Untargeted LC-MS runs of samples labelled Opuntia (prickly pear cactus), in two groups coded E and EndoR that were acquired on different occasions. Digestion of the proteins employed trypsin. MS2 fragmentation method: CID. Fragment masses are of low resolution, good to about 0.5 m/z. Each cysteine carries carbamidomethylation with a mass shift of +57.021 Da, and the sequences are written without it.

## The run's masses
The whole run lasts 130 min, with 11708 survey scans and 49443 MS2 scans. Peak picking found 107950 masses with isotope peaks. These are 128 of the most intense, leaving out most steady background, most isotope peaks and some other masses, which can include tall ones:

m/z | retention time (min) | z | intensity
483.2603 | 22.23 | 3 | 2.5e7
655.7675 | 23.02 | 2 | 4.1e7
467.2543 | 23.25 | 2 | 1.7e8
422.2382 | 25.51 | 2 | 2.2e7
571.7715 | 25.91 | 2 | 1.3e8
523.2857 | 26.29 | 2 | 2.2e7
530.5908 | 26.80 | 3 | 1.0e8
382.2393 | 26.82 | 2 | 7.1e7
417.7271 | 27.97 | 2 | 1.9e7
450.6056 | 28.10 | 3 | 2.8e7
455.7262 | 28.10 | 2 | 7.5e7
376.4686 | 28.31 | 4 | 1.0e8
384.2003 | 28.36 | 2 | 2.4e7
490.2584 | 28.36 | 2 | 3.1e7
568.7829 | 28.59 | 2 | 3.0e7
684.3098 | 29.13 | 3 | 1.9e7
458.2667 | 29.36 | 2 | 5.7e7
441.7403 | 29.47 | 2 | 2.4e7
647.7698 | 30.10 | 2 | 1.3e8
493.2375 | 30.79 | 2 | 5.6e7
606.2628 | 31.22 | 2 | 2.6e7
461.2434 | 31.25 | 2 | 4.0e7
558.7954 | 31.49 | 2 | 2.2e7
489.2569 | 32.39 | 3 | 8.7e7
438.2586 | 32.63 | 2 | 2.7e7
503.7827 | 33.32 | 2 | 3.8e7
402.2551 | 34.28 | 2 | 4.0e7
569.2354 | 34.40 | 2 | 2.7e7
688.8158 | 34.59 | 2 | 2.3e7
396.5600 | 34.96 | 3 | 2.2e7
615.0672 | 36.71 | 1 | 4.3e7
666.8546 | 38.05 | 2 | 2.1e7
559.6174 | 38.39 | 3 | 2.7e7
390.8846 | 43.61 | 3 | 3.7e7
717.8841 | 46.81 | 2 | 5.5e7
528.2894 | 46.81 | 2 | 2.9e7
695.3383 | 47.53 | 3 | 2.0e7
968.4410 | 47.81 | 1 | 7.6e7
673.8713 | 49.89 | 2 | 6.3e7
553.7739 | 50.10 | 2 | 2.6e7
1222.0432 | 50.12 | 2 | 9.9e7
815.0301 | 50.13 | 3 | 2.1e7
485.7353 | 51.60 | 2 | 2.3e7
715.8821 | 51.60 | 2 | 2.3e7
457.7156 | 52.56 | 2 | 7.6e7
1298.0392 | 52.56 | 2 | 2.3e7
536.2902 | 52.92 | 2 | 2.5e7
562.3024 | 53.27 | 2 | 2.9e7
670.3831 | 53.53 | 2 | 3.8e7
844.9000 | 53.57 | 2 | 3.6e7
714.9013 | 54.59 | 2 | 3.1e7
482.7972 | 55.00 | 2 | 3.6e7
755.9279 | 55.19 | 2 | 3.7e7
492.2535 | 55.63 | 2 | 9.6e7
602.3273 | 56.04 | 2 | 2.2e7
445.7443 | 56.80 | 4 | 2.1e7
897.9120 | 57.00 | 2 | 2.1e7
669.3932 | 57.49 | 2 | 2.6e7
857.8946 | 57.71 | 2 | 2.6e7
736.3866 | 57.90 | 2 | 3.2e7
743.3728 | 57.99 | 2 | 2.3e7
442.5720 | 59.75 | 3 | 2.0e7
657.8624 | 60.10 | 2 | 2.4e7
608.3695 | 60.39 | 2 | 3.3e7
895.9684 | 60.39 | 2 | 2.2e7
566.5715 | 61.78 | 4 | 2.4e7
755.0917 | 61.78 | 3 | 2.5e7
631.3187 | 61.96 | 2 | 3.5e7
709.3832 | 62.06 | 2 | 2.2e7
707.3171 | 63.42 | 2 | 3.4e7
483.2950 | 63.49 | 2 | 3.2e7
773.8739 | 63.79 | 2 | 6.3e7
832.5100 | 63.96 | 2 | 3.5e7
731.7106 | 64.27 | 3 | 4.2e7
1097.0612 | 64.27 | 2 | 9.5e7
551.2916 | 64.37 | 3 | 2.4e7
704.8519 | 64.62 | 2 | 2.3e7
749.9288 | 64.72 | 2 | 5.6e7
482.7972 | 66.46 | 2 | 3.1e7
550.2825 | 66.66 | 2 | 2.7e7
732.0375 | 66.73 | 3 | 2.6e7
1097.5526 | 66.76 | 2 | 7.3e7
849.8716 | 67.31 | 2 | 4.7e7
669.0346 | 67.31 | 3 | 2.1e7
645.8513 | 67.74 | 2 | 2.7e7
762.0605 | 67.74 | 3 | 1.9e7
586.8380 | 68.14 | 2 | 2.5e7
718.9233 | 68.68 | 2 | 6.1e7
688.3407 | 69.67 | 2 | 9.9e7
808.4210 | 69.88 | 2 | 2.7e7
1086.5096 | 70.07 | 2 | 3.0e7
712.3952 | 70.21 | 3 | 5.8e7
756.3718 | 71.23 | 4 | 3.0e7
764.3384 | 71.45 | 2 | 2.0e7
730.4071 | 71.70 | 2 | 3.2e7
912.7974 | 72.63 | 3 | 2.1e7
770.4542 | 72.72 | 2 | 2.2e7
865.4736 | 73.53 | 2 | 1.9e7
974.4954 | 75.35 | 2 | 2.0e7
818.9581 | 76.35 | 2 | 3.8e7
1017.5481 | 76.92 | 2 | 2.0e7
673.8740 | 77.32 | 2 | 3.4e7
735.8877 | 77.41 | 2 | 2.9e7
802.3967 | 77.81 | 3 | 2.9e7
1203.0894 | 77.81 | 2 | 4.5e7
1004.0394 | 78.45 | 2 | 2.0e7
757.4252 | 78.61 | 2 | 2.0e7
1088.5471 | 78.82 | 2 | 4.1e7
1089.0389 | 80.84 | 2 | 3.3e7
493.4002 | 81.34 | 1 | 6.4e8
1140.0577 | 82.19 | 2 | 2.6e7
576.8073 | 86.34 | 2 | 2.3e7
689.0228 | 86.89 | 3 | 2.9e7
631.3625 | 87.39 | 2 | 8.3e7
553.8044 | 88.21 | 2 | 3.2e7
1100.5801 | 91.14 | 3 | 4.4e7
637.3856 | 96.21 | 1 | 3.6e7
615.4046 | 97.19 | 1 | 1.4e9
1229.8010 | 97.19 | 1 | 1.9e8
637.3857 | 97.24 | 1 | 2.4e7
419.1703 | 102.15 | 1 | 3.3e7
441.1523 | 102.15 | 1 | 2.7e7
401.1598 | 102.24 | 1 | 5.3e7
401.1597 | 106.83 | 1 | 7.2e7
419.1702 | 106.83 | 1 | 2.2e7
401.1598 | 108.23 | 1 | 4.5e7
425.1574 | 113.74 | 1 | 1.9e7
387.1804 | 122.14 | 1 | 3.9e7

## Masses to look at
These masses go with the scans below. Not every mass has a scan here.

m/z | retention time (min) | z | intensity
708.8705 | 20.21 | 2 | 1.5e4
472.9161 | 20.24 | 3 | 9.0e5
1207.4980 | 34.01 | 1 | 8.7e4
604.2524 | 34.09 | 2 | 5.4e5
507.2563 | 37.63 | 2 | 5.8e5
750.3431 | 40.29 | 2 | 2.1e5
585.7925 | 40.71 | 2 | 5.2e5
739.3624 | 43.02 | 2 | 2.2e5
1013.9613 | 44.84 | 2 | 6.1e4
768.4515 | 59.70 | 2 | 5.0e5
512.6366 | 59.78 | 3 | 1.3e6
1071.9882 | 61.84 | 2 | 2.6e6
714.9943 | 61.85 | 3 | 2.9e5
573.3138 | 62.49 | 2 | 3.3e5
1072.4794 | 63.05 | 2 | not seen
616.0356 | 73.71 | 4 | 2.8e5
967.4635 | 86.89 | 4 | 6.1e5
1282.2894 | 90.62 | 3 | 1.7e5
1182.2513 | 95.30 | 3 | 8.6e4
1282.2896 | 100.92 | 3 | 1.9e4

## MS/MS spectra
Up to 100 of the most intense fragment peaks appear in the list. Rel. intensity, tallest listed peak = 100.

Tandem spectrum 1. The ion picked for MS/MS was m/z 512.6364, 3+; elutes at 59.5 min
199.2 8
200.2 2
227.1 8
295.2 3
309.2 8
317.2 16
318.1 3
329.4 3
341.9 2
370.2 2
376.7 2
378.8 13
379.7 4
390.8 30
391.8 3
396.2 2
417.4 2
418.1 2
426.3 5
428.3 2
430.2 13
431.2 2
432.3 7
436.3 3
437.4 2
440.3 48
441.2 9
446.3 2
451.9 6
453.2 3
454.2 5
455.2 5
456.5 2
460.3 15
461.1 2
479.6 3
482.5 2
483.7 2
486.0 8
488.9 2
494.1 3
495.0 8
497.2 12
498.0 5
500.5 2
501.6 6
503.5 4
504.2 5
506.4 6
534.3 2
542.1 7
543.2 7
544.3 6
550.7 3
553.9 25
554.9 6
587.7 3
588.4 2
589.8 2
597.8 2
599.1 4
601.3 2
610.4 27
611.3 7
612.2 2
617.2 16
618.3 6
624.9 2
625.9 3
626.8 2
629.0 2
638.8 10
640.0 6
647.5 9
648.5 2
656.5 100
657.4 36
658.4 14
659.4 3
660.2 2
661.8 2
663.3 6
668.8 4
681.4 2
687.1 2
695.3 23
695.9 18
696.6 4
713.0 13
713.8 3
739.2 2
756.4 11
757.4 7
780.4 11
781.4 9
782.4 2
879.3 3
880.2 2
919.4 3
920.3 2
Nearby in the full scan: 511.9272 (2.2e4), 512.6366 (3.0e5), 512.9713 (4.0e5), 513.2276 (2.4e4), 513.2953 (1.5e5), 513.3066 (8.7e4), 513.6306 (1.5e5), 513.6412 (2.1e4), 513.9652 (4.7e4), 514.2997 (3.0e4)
Proposed sequence: RPSLYYVNLIGIK
Match confidence: 99%
Labelled peaks: y3 = 317.2; y7²⁺ = 378.8; b6²⁺ = 390.8; y4 = 430.2; b7²⁺ = 440.3; b4 = 454.2; y8²⁺ = 460.3; b8²⁺ = 497.2; b9²⁺ = 553.9; b10²⁺ = 610.4; b5 = 617.2; b5 M+1 = 618.3; b11²⁺ = 638.8; b12²⁺ = 695.3; y7 = 756.4; y7 M+1 = 757.4; b6 = 780.4; b7 = 879.3; y8 = 919.4; y8 M+1 = 920.3

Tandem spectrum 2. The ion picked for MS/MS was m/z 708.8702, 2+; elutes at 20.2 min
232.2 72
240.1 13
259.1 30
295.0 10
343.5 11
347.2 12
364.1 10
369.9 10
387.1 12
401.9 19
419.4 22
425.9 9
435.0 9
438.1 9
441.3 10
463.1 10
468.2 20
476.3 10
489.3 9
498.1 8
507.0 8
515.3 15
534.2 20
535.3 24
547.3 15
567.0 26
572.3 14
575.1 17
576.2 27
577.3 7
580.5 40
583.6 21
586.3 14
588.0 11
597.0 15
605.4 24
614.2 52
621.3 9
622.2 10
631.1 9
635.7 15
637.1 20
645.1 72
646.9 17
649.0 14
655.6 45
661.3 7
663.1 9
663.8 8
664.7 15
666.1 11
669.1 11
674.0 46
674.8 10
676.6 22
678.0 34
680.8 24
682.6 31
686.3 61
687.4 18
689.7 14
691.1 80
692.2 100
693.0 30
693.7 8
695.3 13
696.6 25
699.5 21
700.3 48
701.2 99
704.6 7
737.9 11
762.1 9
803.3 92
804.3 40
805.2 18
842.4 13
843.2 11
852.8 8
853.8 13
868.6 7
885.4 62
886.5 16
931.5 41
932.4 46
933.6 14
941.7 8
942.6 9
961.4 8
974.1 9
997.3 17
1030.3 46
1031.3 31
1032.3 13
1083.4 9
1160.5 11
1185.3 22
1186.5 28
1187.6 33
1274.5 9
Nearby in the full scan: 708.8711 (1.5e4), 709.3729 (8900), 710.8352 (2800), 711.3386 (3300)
Proposed sequence: KEEVKVEVEDGR
Match confidence: 99%
Labelled peaks: y2 = 232.2; b2-H2O = 240.1; y3 = 347.2; b3-NH3 = 369.9; b3 = 387.1; b4-H2O = 468.2; y4 = 476.3; y9-H2O²⁺ = 507.0; y5 = 575.1; y10²⁺ = 580.5; a5 = 586.3; b5 = 614.2; y11²⁺ = 645.1; b6-H2O = 695.3; y7 = 803.3; y7 M+1 = 804.3; b7 = 842.4; y8 = 931.5; y9 = 1030.3; y9 M+1 = 1031.3; b10 = 1185.3

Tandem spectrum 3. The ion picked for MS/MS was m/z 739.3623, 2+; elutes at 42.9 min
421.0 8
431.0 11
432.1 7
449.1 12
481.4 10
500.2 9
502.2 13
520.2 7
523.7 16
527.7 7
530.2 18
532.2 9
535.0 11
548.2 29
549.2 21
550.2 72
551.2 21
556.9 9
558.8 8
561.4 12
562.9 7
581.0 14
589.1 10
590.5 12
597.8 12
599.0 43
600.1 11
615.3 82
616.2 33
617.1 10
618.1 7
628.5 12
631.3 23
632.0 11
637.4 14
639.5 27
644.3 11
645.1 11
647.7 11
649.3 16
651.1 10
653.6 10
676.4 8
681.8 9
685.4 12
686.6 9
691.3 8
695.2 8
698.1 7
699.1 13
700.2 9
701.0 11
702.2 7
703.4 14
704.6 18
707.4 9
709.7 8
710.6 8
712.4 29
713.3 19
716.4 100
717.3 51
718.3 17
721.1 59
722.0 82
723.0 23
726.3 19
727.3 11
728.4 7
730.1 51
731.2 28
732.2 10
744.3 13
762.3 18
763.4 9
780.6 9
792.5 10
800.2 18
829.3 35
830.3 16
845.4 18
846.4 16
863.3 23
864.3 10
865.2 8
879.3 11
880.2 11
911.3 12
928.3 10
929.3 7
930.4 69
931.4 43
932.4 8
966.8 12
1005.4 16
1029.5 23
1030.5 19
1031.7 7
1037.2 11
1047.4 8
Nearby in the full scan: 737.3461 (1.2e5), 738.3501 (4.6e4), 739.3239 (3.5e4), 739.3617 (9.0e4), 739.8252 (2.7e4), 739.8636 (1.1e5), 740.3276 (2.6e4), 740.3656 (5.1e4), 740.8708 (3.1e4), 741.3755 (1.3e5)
Proposed sequence: EDGFVTLTPNQEK
Match confidence: 99%
Labelled peaks: a4 = 421.0; b4-H2O = 431.0; b4 = 449.1; a5 = 520.2; b5-H2O = 530.2; b5 = 548.2; y5 = 615.3; y5 M+1 = 616.2; b6 = 649.3; y6 = 716.4; y6 M+1 = 717.3; parent-H2O²⁺ = 730.1; b7-H2O = 744.3; b7 = 762.3; b7 M+1 = 763.4; y7 = 829.3; y7 M+1 = 830.3; b8 = 863.3; b8 M+1 = 864.3; y8 = 930.4; y8 M+1 = 931.4; y9 = 1029.5

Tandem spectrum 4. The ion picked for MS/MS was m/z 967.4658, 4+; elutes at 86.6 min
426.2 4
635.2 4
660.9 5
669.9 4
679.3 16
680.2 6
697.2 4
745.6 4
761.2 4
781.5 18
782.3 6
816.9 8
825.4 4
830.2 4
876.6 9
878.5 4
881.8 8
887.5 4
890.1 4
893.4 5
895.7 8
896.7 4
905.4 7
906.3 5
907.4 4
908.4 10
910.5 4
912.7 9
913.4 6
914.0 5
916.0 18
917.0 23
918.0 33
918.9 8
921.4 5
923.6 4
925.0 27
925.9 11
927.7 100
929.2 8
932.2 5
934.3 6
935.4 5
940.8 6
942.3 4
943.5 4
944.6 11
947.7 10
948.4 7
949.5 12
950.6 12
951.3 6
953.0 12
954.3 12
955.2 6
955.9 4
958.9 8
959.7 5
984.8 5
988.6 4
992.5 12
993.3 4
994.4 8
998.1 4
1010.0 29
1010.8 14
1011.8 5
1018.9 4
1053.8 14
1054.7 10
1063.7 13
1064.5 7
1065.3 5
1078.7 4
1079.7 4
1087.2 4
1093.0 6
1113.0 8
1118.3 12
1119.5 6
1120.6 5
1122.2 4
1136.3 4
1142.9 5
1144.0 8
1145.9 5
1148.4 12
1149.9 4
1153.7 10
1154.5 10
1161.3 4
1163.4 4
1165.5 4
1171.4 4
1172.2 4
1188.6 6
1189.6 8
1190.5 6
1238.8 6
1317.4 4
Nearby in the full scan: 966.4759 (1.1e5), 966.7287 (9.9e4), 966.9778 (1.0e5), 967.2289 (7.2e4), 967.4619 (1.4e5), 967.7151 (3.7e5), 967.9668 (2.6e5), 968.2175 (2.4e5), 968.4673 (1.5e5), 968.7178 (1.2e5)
Proposed sequence: no confident match

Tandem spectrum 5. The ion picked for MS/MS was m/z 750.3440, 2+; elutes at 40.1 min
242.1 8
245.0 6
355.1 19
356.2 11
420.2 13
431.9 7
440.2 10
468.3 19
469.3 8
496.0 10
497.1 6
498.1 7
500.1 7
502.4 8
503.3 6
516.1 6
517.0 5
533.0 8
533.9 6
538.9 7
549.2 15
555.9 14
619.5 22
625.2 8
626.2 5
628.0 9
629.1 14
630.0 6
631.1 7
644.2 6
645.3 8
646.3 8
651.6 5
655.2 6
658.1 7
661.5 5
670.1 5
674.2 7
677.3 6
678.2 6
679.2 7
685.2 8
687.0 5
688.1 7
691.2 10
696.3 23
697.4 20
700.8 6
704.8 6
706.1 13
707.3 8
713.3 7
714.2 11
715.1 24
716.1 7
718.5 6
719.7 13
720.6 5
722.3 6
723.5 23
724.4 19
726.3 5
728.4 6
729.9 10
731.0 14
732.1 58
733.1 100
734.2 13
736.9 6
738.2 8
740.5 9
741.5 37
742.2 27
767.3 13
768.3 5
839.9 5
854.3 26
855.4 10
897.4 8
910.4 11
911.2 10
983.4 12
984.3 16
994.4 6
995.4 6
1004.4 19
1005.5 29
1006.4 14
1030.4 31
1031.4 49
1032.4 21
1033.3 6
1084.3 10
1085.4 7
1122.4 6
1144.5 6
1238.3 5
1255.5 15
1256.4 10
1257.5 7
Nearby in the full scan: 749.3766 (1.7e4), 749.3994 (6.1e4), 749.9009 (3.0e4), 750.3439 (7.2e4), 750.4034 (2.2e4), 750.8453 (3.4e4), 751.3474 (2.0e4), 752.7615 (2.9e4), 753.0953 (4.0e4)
Proposed sequence: MLGNTESAFESASR
Match confidence: 99%
Labelled peaks: y4 = 420.2; b5-NH3 = 500.1; y5 = 549.2; b6-NH3 = 629.1; b6-NH3 M+1 = 630.0; y6-H2O = 678.2; y6-NH3 = 679.2; y6 = 696.3; b7 = 733.1; b7 M+1 = 734.2; parent-H2O²⁺ = 741.5; y7 = 767.3; y7 M+1 = 768.3; y8 = 854.3; y8 M+1 = 855.4; y9 = 983.4; y10 = 1084.3; y10 M+1 = 1085.4; y12 = 1255.5; y12 M+1 = 1256.4

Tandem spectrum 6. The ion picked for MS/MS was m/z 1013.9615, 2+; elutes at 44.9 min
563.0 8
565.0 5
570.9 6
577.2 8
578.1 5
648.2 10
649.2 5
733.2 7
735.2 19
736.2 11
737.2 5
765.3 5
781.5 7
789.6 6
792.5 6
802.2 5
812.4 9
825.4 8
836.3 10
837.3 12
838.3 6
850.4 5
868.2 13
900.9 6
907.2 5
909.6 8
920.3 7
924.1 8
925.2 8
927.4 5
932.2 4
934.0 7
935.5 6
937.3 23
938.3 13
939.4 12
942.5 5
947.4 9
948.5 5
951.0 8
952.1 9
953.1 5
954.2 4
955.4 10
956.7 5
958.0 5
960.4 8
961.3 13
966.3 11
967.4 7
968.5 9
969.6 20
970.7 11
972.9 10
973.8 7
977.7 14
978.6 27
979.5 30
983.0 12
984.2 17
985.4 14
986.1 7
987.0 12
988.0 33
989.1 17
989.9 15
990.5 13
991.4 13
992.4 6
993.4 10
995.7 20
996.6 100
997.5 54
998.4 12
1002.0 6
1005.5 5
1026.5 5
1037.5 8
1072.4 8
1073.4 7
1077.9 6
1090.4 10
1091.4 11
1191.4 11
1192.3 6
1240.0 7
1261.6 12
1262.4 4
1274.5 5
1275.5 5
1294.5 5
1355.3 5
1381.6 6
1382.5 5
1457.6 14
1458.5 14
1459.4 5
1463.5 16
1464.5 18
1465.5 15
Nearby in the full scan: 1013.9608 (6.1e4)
Proposed sequence: AADLFQSEEVTTSANQCR
Match confidence: 99%
Labelled peaks: y4 = 577.2; y5 = 648.2; y5 M+1 = 649.2; b7 = 733.2; y6 = 735.2; y6 M+1 = 736.2; y7 = 836.3; y8-NH3 = 920.3; y8 = 937.3; y8 M+1 = 938.3; y17²⁺ = 978.6; b10-H2O = 1072.4; b10 = 1090.4; b11 = 1191.4; b11 M+1 = 1192.3; b12-H2O = 1274.5; y11 = 1294.5; y12 = 1381.6; y12 M+1 = 1382.5

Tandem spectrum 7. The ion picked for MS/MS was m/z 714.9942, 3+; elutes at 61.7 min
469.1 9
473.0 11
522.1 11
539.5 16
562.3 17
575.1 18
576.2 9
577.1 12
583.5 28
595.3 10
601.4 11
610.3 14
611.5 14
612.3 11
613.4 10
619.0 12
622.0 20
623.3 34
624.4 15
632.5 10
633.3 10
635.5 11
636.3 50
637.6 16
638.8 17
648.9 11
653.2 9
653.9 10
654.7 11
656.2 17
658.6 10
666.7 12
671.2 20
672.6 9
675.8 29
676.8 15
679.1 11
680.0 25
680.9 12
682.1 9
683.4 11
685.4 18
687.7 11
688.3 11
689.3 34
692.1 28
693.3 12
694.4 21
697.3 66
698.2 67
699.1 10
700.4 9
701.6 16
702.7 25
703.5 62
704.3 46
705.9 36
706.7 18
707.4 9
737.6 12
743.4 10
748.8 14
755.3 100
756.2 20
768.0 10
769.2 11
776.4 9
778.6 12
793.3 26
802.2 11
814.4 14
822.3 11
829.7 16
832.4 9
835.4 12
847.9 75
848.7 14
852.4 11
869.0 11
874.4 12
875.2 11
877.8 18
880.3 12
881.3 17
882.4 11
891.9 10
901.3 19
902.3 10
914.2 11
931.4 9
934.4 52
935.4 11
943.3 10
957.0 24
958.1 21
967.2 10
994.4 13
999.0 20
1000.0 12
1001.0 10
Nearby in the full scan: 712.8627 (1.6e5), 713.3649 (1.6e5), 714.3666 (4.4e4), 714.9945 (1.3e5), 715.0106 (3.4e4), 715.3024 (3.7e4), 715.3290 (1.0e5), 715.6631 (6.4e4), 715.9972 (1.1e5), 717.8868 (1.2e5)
Proposed sequence: VLNMEEGGAFTNSSAEDMLK
Match confidence: 90%
Labelled peaks: b12-H2O²⁺ = 623.3; b6-H2O = 698.2; b6-H2O M+1 = 699.1; b15²⁺ or b7-H2O = 755.3; y7 = 793.3; y8 = 880.3; b9 = 901.3; b9 M+1 = 902.3; y9 = 994.4

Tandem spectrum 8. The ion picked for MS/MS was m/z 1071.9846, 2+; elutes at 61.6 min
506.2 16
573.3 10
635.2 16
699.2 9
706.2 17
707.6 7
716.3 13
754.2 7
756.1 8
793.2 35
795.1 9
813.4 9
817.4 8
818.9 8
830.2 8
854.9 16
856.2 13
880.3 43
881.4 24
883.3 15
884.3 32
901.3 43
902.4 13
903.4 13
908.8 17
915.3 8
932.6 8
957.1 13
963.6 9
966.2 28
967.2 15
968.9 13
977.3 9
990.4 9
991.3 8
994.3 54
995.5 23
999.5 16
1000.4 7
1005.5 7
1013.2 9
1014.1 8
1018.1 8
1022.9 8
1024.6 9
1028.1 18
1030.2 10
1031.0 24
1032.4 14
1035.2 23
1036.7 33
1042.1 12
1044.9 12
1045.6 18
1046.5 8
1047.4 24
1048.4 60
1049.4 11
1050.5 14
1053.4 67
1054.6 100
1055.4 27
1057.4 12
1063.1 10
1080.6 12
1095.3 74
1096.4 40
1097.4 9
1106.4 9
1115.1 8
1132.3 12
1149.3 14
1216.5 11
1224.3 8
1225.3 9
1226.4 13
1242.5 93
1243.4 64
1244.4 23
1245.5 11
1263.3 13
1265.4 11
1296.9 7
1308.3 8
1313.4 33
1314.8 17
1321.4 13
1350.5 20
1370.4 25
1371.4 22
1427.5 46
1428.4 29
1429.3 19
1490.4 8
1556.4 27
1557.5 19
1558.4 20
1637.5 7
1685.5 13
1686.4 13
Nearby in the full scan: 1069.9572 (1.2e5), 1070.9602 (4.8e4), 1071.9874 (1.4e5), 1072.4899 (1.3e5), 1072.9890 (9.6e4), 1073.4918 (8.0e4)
The same neutral mass as scan 7, at another charge and at about the same time. Recurring here: scan 7's b9, y7, y8 and y9.
Proposed sequence: VLNMEEGGAFTNSSAEDMLK
Match confidence: 99%
Labelled peaks: y4 = 506.2; y5 = 635.2; b6-NH3 = 699.2; y6 = 706.2; b6 = 716.3; b7-NH3 = 756.1; y7 = 793.2; b8 = 830.2; y8 = 880.3; y8 M+1 = 881.4; b9-H2O = 883.3; b9-NH3 = 884.3; b9 = 901.3; b9 M+1 = 902.4; y17²⁺ = 908.8; y9-NH3 = 977.3; y9 = 994.3; b10-H2O = 1030.2; b10 = 1048.4; b10 M+1 = 1049.4; parent-H2O²⁺ = 1063.1; y10 = 1095.3; y10 M+1 = 1096.4; b11-NH3 = 1132.3; b11 = 1149.3; y11-H2O = 1224.3; y11 = 1242.5; y11 M+1 = 1243.4; b12 = 1263.3; y12 = 1313.4; b13 = 1350.5; y13 = 1370.4; y13 M+1 = 1371.4; y14 = 1427.5; y14 M+1 = 1428.4; b15-H2O = 1490.4; y15 = 1556.4; y15 M+1 = 1557.5; b16 = 1637.5; y16 = 1685.5; y16 M+1 = 1686.4

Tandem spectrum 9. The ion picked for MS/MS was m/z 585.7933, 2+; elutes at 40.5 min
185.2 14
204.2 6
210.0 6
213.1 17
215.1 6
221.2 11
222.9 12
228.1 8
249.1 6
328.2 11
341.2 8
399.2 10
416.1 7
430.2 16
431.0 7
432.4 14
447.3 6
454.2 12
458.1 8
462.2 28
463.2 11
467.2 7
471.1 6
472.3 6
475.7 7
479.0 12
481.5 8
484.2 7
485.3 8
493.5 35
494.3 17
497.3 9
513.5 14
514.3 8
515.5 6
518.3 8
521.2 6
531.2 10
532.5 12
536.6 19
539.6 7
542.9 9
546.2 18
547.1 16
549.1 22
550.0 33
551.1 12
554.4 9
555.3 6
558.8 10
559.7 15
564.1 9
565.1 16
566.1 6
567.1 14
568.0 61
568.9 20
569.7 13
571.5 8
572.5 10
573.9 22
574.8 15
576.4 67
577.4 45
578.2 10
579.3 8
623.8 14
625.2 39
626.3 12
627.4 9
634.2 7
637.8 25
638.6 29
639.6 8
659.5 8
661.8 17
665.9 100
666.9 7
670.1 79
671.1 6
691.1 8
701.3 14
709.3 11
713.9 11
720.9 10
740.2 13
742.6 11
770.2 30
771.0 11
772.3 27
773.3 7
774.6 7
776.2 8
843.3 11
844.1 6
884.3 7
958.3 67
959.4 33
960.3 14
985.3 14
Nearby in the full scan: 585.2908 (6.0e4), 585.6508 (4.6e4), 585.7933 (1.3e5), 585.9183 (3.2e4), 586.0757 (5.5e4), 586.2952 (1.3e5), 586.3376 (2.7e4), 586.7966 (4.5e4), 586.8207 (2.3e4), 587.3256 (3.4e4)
Proposed sequence: LVDAFYGTER
Match confidence: 75%
Other possibilities: something unlisted [25%]
Labelled peaks: a2 = 185.2; b2 = 213.1; b3 = 328.2; b4 = 399.2; y4 = 462.2; y4 M+1 = 463.2; b5 = 546.2; parent-H2O²⁺ = 576.4; y5 = 625.2; y5 M+1 = 626.3; b6 = 709.3; y6 = 772.3; y6 M+1 = 773.3; y7 = 843.3; y7 M+1 = 844.1; y8 = 958.3; y8 M+1 = 959.4

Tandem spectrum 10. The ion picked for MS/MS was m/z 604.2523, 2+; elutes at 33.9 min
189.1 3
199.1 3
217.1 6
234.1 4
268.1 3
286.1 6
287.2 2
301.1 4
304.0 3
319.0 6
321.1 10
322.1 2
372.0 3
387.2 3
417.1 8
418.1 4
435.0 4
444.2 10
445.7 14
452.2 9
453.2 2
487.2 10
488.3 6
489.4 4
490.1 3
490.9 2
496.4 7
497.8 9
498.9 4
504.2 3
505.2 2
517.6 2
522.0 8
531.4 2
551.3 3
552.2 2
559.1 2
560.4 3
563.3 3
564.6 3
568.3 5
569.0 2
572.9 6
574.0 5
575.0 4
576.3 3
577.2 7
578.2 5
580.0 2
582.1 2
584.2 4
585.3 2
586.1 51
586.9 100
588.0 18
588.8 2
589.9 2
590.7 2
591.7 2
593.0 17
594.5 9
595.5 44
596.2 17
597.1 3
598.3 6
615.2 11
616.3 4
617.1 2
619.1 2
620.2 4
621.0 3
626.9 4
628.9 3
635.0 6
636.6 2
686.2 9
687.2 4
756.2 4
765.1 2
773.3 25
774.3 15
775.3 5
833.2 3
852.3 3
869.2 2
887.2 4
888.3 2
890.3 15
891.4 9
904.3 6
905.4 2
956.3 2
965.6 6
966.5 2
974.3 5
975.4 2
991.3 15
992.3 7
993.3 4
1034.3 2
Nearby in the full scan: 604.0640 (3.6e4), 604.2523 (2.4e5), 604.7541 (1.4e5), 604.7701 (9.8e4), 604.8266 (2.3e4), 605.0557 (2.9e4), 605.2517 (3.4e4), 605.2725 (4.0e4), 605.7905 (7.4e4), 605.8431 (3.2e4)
Proposed sequence: DTSMSAYMSSK
Match confidence: 99%
Labelled peaks: a2 = 189.1; b2-H2O = 199.1; y2 = 234.1; b3-H2O = 286.1; y3 = 321.1; b4-H2O = 417.1; y4 = 452.2; y4 M+1 = 453.2; y9-H2O²⁺ = 487.2; b5-H2O = 504.2; b5 = 522.0; b6 = 593.0; parent-H2O²⁺ = 595.5; y5 = 615.2; y5 M+1 = 616.3; y6 = 686.2; y6 M+1 = 687.2; y7 = 773.3; y7 M+1 = 774.3; b8-H2O = 869.2; b8 = 887.2; b8 M+1 = 888.3; y8 = 904.3; y8 M+1 = 905.4; b9-H2O = 956.3; y9 = 991.3; y9 M+1 = 992.3

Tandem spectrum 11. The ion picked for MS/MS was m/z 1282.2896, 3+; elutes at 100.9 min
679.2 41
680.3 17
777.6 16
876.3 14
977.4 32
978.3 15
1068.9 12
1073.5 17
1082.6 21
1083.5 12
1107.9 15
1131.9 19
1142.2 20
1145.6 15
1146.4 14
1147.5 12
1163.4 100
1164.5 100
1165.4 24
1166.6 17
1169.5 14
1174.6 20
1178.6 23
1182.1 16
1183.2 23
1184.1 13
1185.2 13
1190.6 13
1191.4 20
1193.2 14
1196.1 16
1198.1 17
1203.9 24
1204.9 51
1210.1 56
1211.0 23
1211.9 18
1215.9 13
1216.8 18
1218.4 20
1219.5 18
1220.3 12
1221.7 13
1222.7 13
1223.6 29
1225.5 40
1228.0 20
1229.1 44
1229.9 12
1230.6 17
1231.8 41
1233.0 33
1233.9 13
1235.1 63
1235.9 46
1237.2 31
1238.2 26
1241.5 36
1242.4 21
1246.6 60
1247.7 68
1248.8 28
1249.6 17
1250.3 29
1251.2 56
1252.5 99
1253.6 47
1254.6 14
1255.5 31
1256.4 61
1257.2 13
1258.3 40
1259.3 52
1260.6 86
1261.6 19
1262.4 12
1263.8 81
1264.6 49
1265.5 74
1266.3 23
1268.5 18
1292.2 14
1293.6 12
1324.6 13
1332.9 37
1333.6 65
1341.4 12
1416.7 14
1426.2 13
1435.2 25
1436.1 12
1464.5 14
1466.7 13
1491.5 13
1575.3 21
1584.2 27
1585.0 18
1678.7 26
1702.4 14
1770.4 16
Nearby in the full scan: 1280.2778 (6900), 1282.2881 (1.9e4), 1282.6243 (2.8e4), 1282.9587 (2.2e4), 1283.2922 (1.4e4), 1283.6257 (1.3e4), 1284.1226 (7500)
Proposed sequence: VTPQPGVPSEEAGAAVAAESSTGTWTTVWTDGLTSLDR
Match confidence: 90%
Labelled peaks: b7 = 679.2; b7 M+1 = 680.3; y9 = 977.4; y9 M+1 = 978.3; y10-H2O = 1145.6; y10 = 1163.4; b12-H2O = 1174.6; b25²⁺ = 1191.4; b26²⁺ = 1241.5; b27²⁺ = 1292.2; b28-H2O²⁺ = 1332.9; y13 = 1464.5

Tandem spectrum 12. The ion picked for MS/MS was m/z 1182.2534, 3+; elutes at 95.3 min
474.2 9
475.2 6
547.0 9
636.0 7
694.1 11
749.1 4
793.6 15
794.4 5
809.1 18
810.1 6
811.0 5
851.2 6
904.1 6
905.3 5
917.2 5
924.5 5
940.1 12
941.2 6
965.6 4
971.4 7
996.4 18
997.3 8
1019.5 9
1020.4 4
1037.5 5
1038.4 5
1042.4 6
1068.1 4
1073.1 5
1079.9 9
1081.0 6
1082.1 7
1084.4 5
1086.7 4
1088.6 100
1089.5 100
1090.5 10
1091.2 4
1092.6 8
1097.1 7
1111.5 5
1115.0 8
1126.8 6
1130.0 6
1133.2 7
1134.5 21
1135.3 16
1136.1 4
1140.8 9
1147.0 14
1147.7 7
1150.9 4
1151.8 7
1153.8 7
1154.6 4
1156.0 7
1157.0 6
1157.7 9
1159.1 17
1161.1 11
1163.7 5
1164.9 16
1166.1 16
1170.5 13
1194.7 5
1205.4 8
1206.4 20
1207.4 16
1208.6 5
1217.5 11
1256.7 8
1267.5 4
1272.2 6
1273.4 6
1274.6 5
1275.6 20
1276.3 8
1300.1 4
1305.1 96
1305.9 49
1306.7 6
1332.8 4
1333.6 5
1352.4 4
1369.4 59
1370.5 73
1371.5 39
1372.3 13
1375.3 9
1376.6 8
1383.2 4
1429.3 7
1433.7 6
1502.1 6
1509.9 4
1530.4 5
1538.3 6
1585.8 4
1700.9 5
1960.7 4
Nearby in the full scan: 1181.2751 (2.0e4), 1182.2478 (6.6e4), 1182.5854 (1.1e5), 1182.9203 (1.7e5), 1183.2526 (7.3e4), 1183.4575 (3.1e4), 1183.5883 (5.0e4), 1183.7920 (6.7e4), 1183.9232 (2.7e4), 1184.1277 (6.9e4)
Proposed sequence: VAGGPLGEVTDPLYPGSSFDPLGLADDPEAFAELK
Match confidence: 90%
Labelled peaks: y15²⁺ = 793.6; y17²⁺ = 924.5; b11 = 996.4; b11 M+1 = 997.3; y9 = 1019.5; y9 M+1 = 1020.4; y21-NH3²⁺ or y21-H2O²⁺ = 1079.9; y21²⁺ = 1088.6; y10 = 1134.5; y10 M+1 = 1135.3; y22-H2O²⁺ = 1161.1; b24²⁺ or y22²⁺ = 1170.5; y11 = 1205.4; b13 = 1206.4; b13 M+1 = 1207.4; y23-H2O²⁺ = 1217.5; y24²⁺ = 1275.6; b28²⁺ or b14 = 1369.4; y13 = 1375.3; y26²⁺ = 1383.2; y15 = 1585.8

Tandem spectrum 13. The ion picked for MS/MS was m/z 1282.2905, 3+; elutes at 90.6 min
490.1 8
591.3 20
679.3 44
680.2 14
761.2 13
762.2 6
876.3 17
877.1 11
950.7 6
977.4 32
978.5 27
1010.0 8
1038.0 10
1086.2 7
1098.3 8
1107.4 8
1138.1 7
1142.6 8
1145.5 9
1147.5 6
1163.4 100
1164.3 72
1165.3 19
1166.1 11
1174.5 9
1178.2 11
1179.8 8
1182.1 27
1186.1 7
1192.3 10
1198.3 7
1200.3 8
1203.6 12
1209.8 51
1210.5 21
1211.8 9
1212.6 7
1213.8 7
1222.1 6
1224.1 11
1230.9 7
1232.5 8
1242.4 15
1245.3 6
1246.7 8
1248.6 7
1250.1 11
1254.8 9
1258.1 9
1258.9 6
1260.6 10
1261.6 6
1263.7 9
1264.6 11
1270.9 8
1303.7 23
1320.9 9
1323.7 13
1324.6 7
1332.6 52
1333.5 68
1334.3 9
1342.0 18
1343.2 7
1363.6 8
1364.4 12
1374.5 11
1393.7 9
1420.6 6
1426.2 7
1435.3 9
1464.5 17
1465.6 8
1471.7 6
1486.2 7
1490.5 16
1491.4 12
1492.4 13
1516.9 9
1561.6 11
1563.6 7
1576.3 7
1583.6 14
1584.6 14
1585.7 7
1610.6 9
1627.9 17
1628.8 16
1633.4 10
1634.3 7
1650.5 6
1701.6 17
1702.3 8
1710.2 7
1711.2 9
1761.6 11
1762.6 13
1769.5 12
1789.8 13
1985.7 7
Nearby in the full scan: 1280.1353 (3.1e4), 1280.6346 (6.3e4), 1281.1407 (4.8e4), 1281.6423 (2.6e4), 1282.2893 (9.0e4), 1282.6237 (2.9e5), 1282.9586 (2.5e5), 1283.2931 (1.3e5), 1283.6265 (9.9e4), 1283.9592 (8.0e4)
The same precursor as scan 11, but 10 min earlier. Recurring here: that scan's b7, y9, y10 and y13.
Proposed sequence: VTPQPGVPSEEAGAAVAAESSTGTWTTVWTDGLTSLDR
Match confidence: 99%
Labelled peaks: y4 = 490.1; y5 = 591.3; b7 = 679.3; b7 M+1 = 680.2; y7 = 761.2; y7 M+1 = 762.2; y8 = 876.3; y9 = 977.4; b22-H2O²⁺ = 1010.0; y20²⁺ = 1107.4; y21²⁺ = 1142.6; y10-H2O = 1145.5; y10 = 1163.4; y10 M+1 = 1164.3; b12-H2O = 1174.5; y22²⁺ = 1178.2; b25-H2O²⁺ = 1182.1; b12 = 1192.3; b28-H2O²⁺ = 1332.6; b28²⁺ = 1342.0; y12 = 1363.6; b15-NH3 = 1374.5; y13 = 1464.5; y13 M+1 = 1465.6; b16 = 1490.5; b16 M+1 = 1491.4; b17 = 1561.6; y31²⁺ = 1583.6; b33²⁺ = 1627.9; y32²⁺ = 1633.4; y14 = 1650.5; y34²⁺ = 1710.2

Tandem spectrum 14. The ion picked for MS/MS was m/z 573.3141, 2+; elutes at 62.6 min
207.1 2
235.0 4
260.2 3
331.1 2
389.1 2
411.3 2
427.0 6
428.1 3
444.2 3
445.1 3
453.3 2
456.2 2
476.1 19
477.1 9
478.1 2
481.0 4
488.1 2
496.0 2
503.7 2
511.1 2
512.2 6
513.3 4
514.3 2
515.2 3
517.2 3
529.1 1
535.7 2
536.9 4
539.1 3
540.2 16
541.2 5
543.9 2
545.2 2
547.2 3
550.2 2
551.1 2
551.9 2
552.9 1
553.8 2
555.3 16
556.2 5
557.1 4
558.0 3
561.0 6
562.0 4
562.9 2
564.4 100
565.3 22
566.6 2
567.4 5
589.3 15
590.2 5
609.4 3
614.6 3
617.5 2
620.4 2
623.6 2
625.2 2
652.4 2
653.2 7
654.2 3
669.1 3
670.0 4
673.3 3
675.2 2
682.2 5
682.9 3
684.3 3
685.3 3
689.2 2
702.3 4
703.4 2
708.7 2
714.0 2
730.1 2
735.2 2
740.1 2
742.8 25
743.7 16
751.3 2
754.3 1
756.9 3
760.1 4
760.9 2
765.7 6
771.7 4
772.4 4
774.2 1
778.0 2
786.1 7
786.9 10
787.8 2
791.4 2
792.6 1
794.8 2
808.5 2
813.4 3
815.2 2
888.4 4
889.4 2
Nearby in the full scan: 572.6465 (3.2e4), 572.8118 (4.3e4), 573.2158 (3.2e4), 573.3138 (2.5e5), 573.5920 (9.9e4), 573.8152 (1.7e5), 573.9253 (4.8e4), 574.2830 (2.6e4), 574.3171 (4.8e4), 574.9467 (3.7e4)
Proposed sequence: QEWLLSELK
Match confidence: 99%
Labelled peaks: y2 = 260.2; b3-NH3 = 427.0; y4 = 476.1; b4-NH3 = 540.2; b4-NH3 M+1 = 541.2; parent-H2O²⁺ = 564.4; y5 = 589.3; y5 M+1 = 590.2; b5-NH3 = 653.2; b5-NH3 M+1 = 654.2; y6-H2O = 684.3; y6 = 702.3; y6 M+1 = 703.4; y7 = 888.4; y7 M+1 = 889.4

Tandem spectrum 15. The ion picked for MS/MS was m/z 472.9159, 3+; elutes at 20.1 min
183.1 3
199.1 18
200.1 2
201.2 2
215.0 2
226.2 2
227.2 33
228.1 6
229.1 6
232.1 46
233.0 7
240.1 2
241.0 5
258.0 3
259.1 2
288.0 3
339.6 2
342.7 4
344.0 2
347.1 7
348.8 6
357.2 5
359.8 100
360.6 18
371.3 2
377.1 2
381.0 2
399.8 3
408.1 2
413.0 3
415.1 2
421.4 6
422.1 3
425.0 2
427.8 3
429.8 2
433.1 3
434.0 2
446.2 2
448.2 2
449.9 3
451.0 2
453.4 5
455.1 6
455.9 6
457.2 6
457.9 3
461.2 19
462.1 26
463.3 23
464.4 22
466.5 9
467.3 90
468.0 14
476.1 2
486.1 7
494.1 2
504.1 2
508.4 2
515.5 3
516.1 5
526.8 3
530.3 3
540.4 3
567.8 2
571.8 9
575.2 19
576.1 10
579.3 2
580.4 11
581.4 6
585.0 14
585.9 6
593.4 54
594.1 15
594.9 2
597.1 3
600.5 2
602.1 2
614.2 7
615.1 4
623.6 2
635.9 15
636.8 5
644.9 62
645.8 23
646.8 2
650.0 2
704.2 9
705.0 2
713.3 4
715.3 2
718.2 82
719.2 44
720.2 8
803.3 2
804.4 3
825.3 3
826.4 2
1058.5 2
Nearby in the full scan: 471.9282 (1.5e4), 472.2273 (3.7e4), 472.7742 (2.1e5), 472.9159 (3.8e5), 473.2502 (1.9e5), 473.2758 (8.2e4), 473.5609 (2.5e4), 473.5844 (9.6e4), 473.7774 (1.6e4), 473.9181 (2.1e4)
Same neutral mass as scan 2, at another charge and at about the same time. Recurring here: that scan's b5, y2, y3, y4, y5, y7, y10²⁺ and y11²⁺.
Proposed sequence: KEEVKVEVEDGR
Match confidence: 99%
Labelled peaks: y2 = 232.1; b2-NH3 = 241.0; b2 = 258.0; y3 = 347.1; b8-H2O²⁺ = 462.1; y8²⁺ = 466.5; b4-H2O = 468.0; y4 = 476.1; b4 = 486.1; y10-NH3²⁺ or y10-H2O²⁺ = 571.8; y5 = 575.2; y10²⁺ = 580.4; b10²⁺ = 593.4; b5 = 614.2; b5 M+1 = 615.1; y11-H2O²⁺ = 635.9; y11²⁺ = 644.9; y6 = 704.2; y6 M+1 = 705.0; b6 = 713.3; y7 = 803.3

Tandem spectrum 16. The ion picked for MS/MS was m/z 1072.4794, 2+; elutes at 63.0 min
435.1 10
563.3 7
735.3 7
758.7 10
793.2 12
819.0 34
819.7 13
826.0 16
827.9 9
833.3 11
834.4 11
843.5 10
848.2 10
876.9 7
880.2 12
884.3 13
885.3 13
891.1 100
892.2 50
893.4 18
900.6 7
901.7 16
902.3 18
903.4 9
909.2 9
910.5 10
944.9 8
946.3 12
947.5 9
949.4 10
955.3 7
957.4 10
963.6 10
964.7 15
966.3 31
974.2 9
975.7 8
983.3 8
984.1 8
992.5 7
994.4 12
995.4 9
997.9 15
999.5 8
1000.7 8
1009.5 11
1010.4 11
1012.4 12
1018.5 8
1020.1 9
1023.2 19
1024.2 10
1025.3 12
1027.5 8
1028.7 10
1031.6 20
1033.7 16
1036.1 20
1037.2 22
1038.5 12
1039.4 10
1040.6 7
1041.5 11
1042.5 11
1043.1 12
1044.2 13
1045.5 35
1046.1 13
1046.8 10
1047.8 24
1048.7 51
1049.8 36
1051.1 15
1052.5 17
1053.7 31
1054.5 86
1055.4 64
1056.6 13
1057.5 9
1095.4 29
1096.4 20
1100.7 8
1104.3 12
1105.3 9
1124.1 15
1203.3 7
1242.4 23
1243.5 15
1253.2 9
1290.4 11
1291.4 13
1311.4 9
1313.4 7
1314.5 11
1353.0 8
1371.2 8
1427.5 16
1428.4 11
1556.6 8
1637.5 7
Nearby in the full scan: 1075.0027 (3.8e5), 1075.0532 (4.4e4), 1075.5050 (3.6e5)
Relative to scan 7, the neutral mass is about 0.98 Da heavier. Shared peaks include scan 7's y7, y8 and y9.
Proposed sequence: VLN[Deamidated]MEEGGAFTNSSAEDMLK
Match confidence: 90%
Labelled peaks: y7 = 793.2; y16²⁺ = 843.5; y8 = 880.2; b9-H2O = 884.3; b9 = 902.3; b9 M+1 = 903.4; y18²⁺ = 966.3; y9 = 994.4; y9 M+1 = 995.4; y10 = 1095.4; y10 M+1 = 1096.4; y11 = 1242.4; y11 M+1 = 1243.5; y12 = 1313.4; y14 = 1427.5; y14 M+1 = 1428.4; y15 = 1556.6

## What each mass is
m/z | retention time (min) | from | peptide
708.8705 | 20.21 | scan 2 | KEEVKVEVEDGR
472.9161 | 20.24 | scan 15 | KEEVKVEVEDGR
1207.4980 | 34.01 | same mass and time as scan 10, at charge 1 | DTSMSAYMSSK
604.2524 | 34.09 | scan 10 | DTSMSAYMSSK
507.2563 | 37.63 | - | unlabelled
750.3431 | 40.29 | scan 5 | MLGNTESAFESASR
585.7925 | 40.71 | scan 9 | LVDAFYGTER (uncertain)
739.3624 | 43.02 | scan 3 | EDGFVTLTPNQEK
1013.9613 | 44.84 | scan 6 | AADLFQSEEVTTSANQCR
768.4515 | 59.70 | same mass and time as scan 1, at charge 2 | RPSLYYVNLIGIK
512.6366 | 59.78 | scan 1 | RPSLYYVNLIGIK
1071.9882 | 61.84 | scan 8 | VLNMEEGGAFTNSSAEDMLK
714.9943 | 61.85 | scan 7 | VLNMEEGGAFTNSSAEDMLK
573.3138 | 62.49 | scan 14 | QEWLLSELK
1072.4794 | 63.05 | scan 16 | VLN[Deamidated]MEEGGAFTNSSAEDMLK
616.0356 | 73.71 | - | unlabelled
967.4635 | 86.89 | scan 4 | unlabelled
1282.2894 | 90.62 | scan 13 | VTPQPGVPSEEAGAAVAAESSTGTWTTVWTDGLTSLDR
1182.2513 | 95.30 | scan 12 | VAGGPLGEVTDPLYPGSSFDPLGLADDPEAFAELK
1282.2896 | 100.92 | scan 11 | VTPQPGVPSEEAGAAVAAESSTGTWTTVWTDGLTSLDR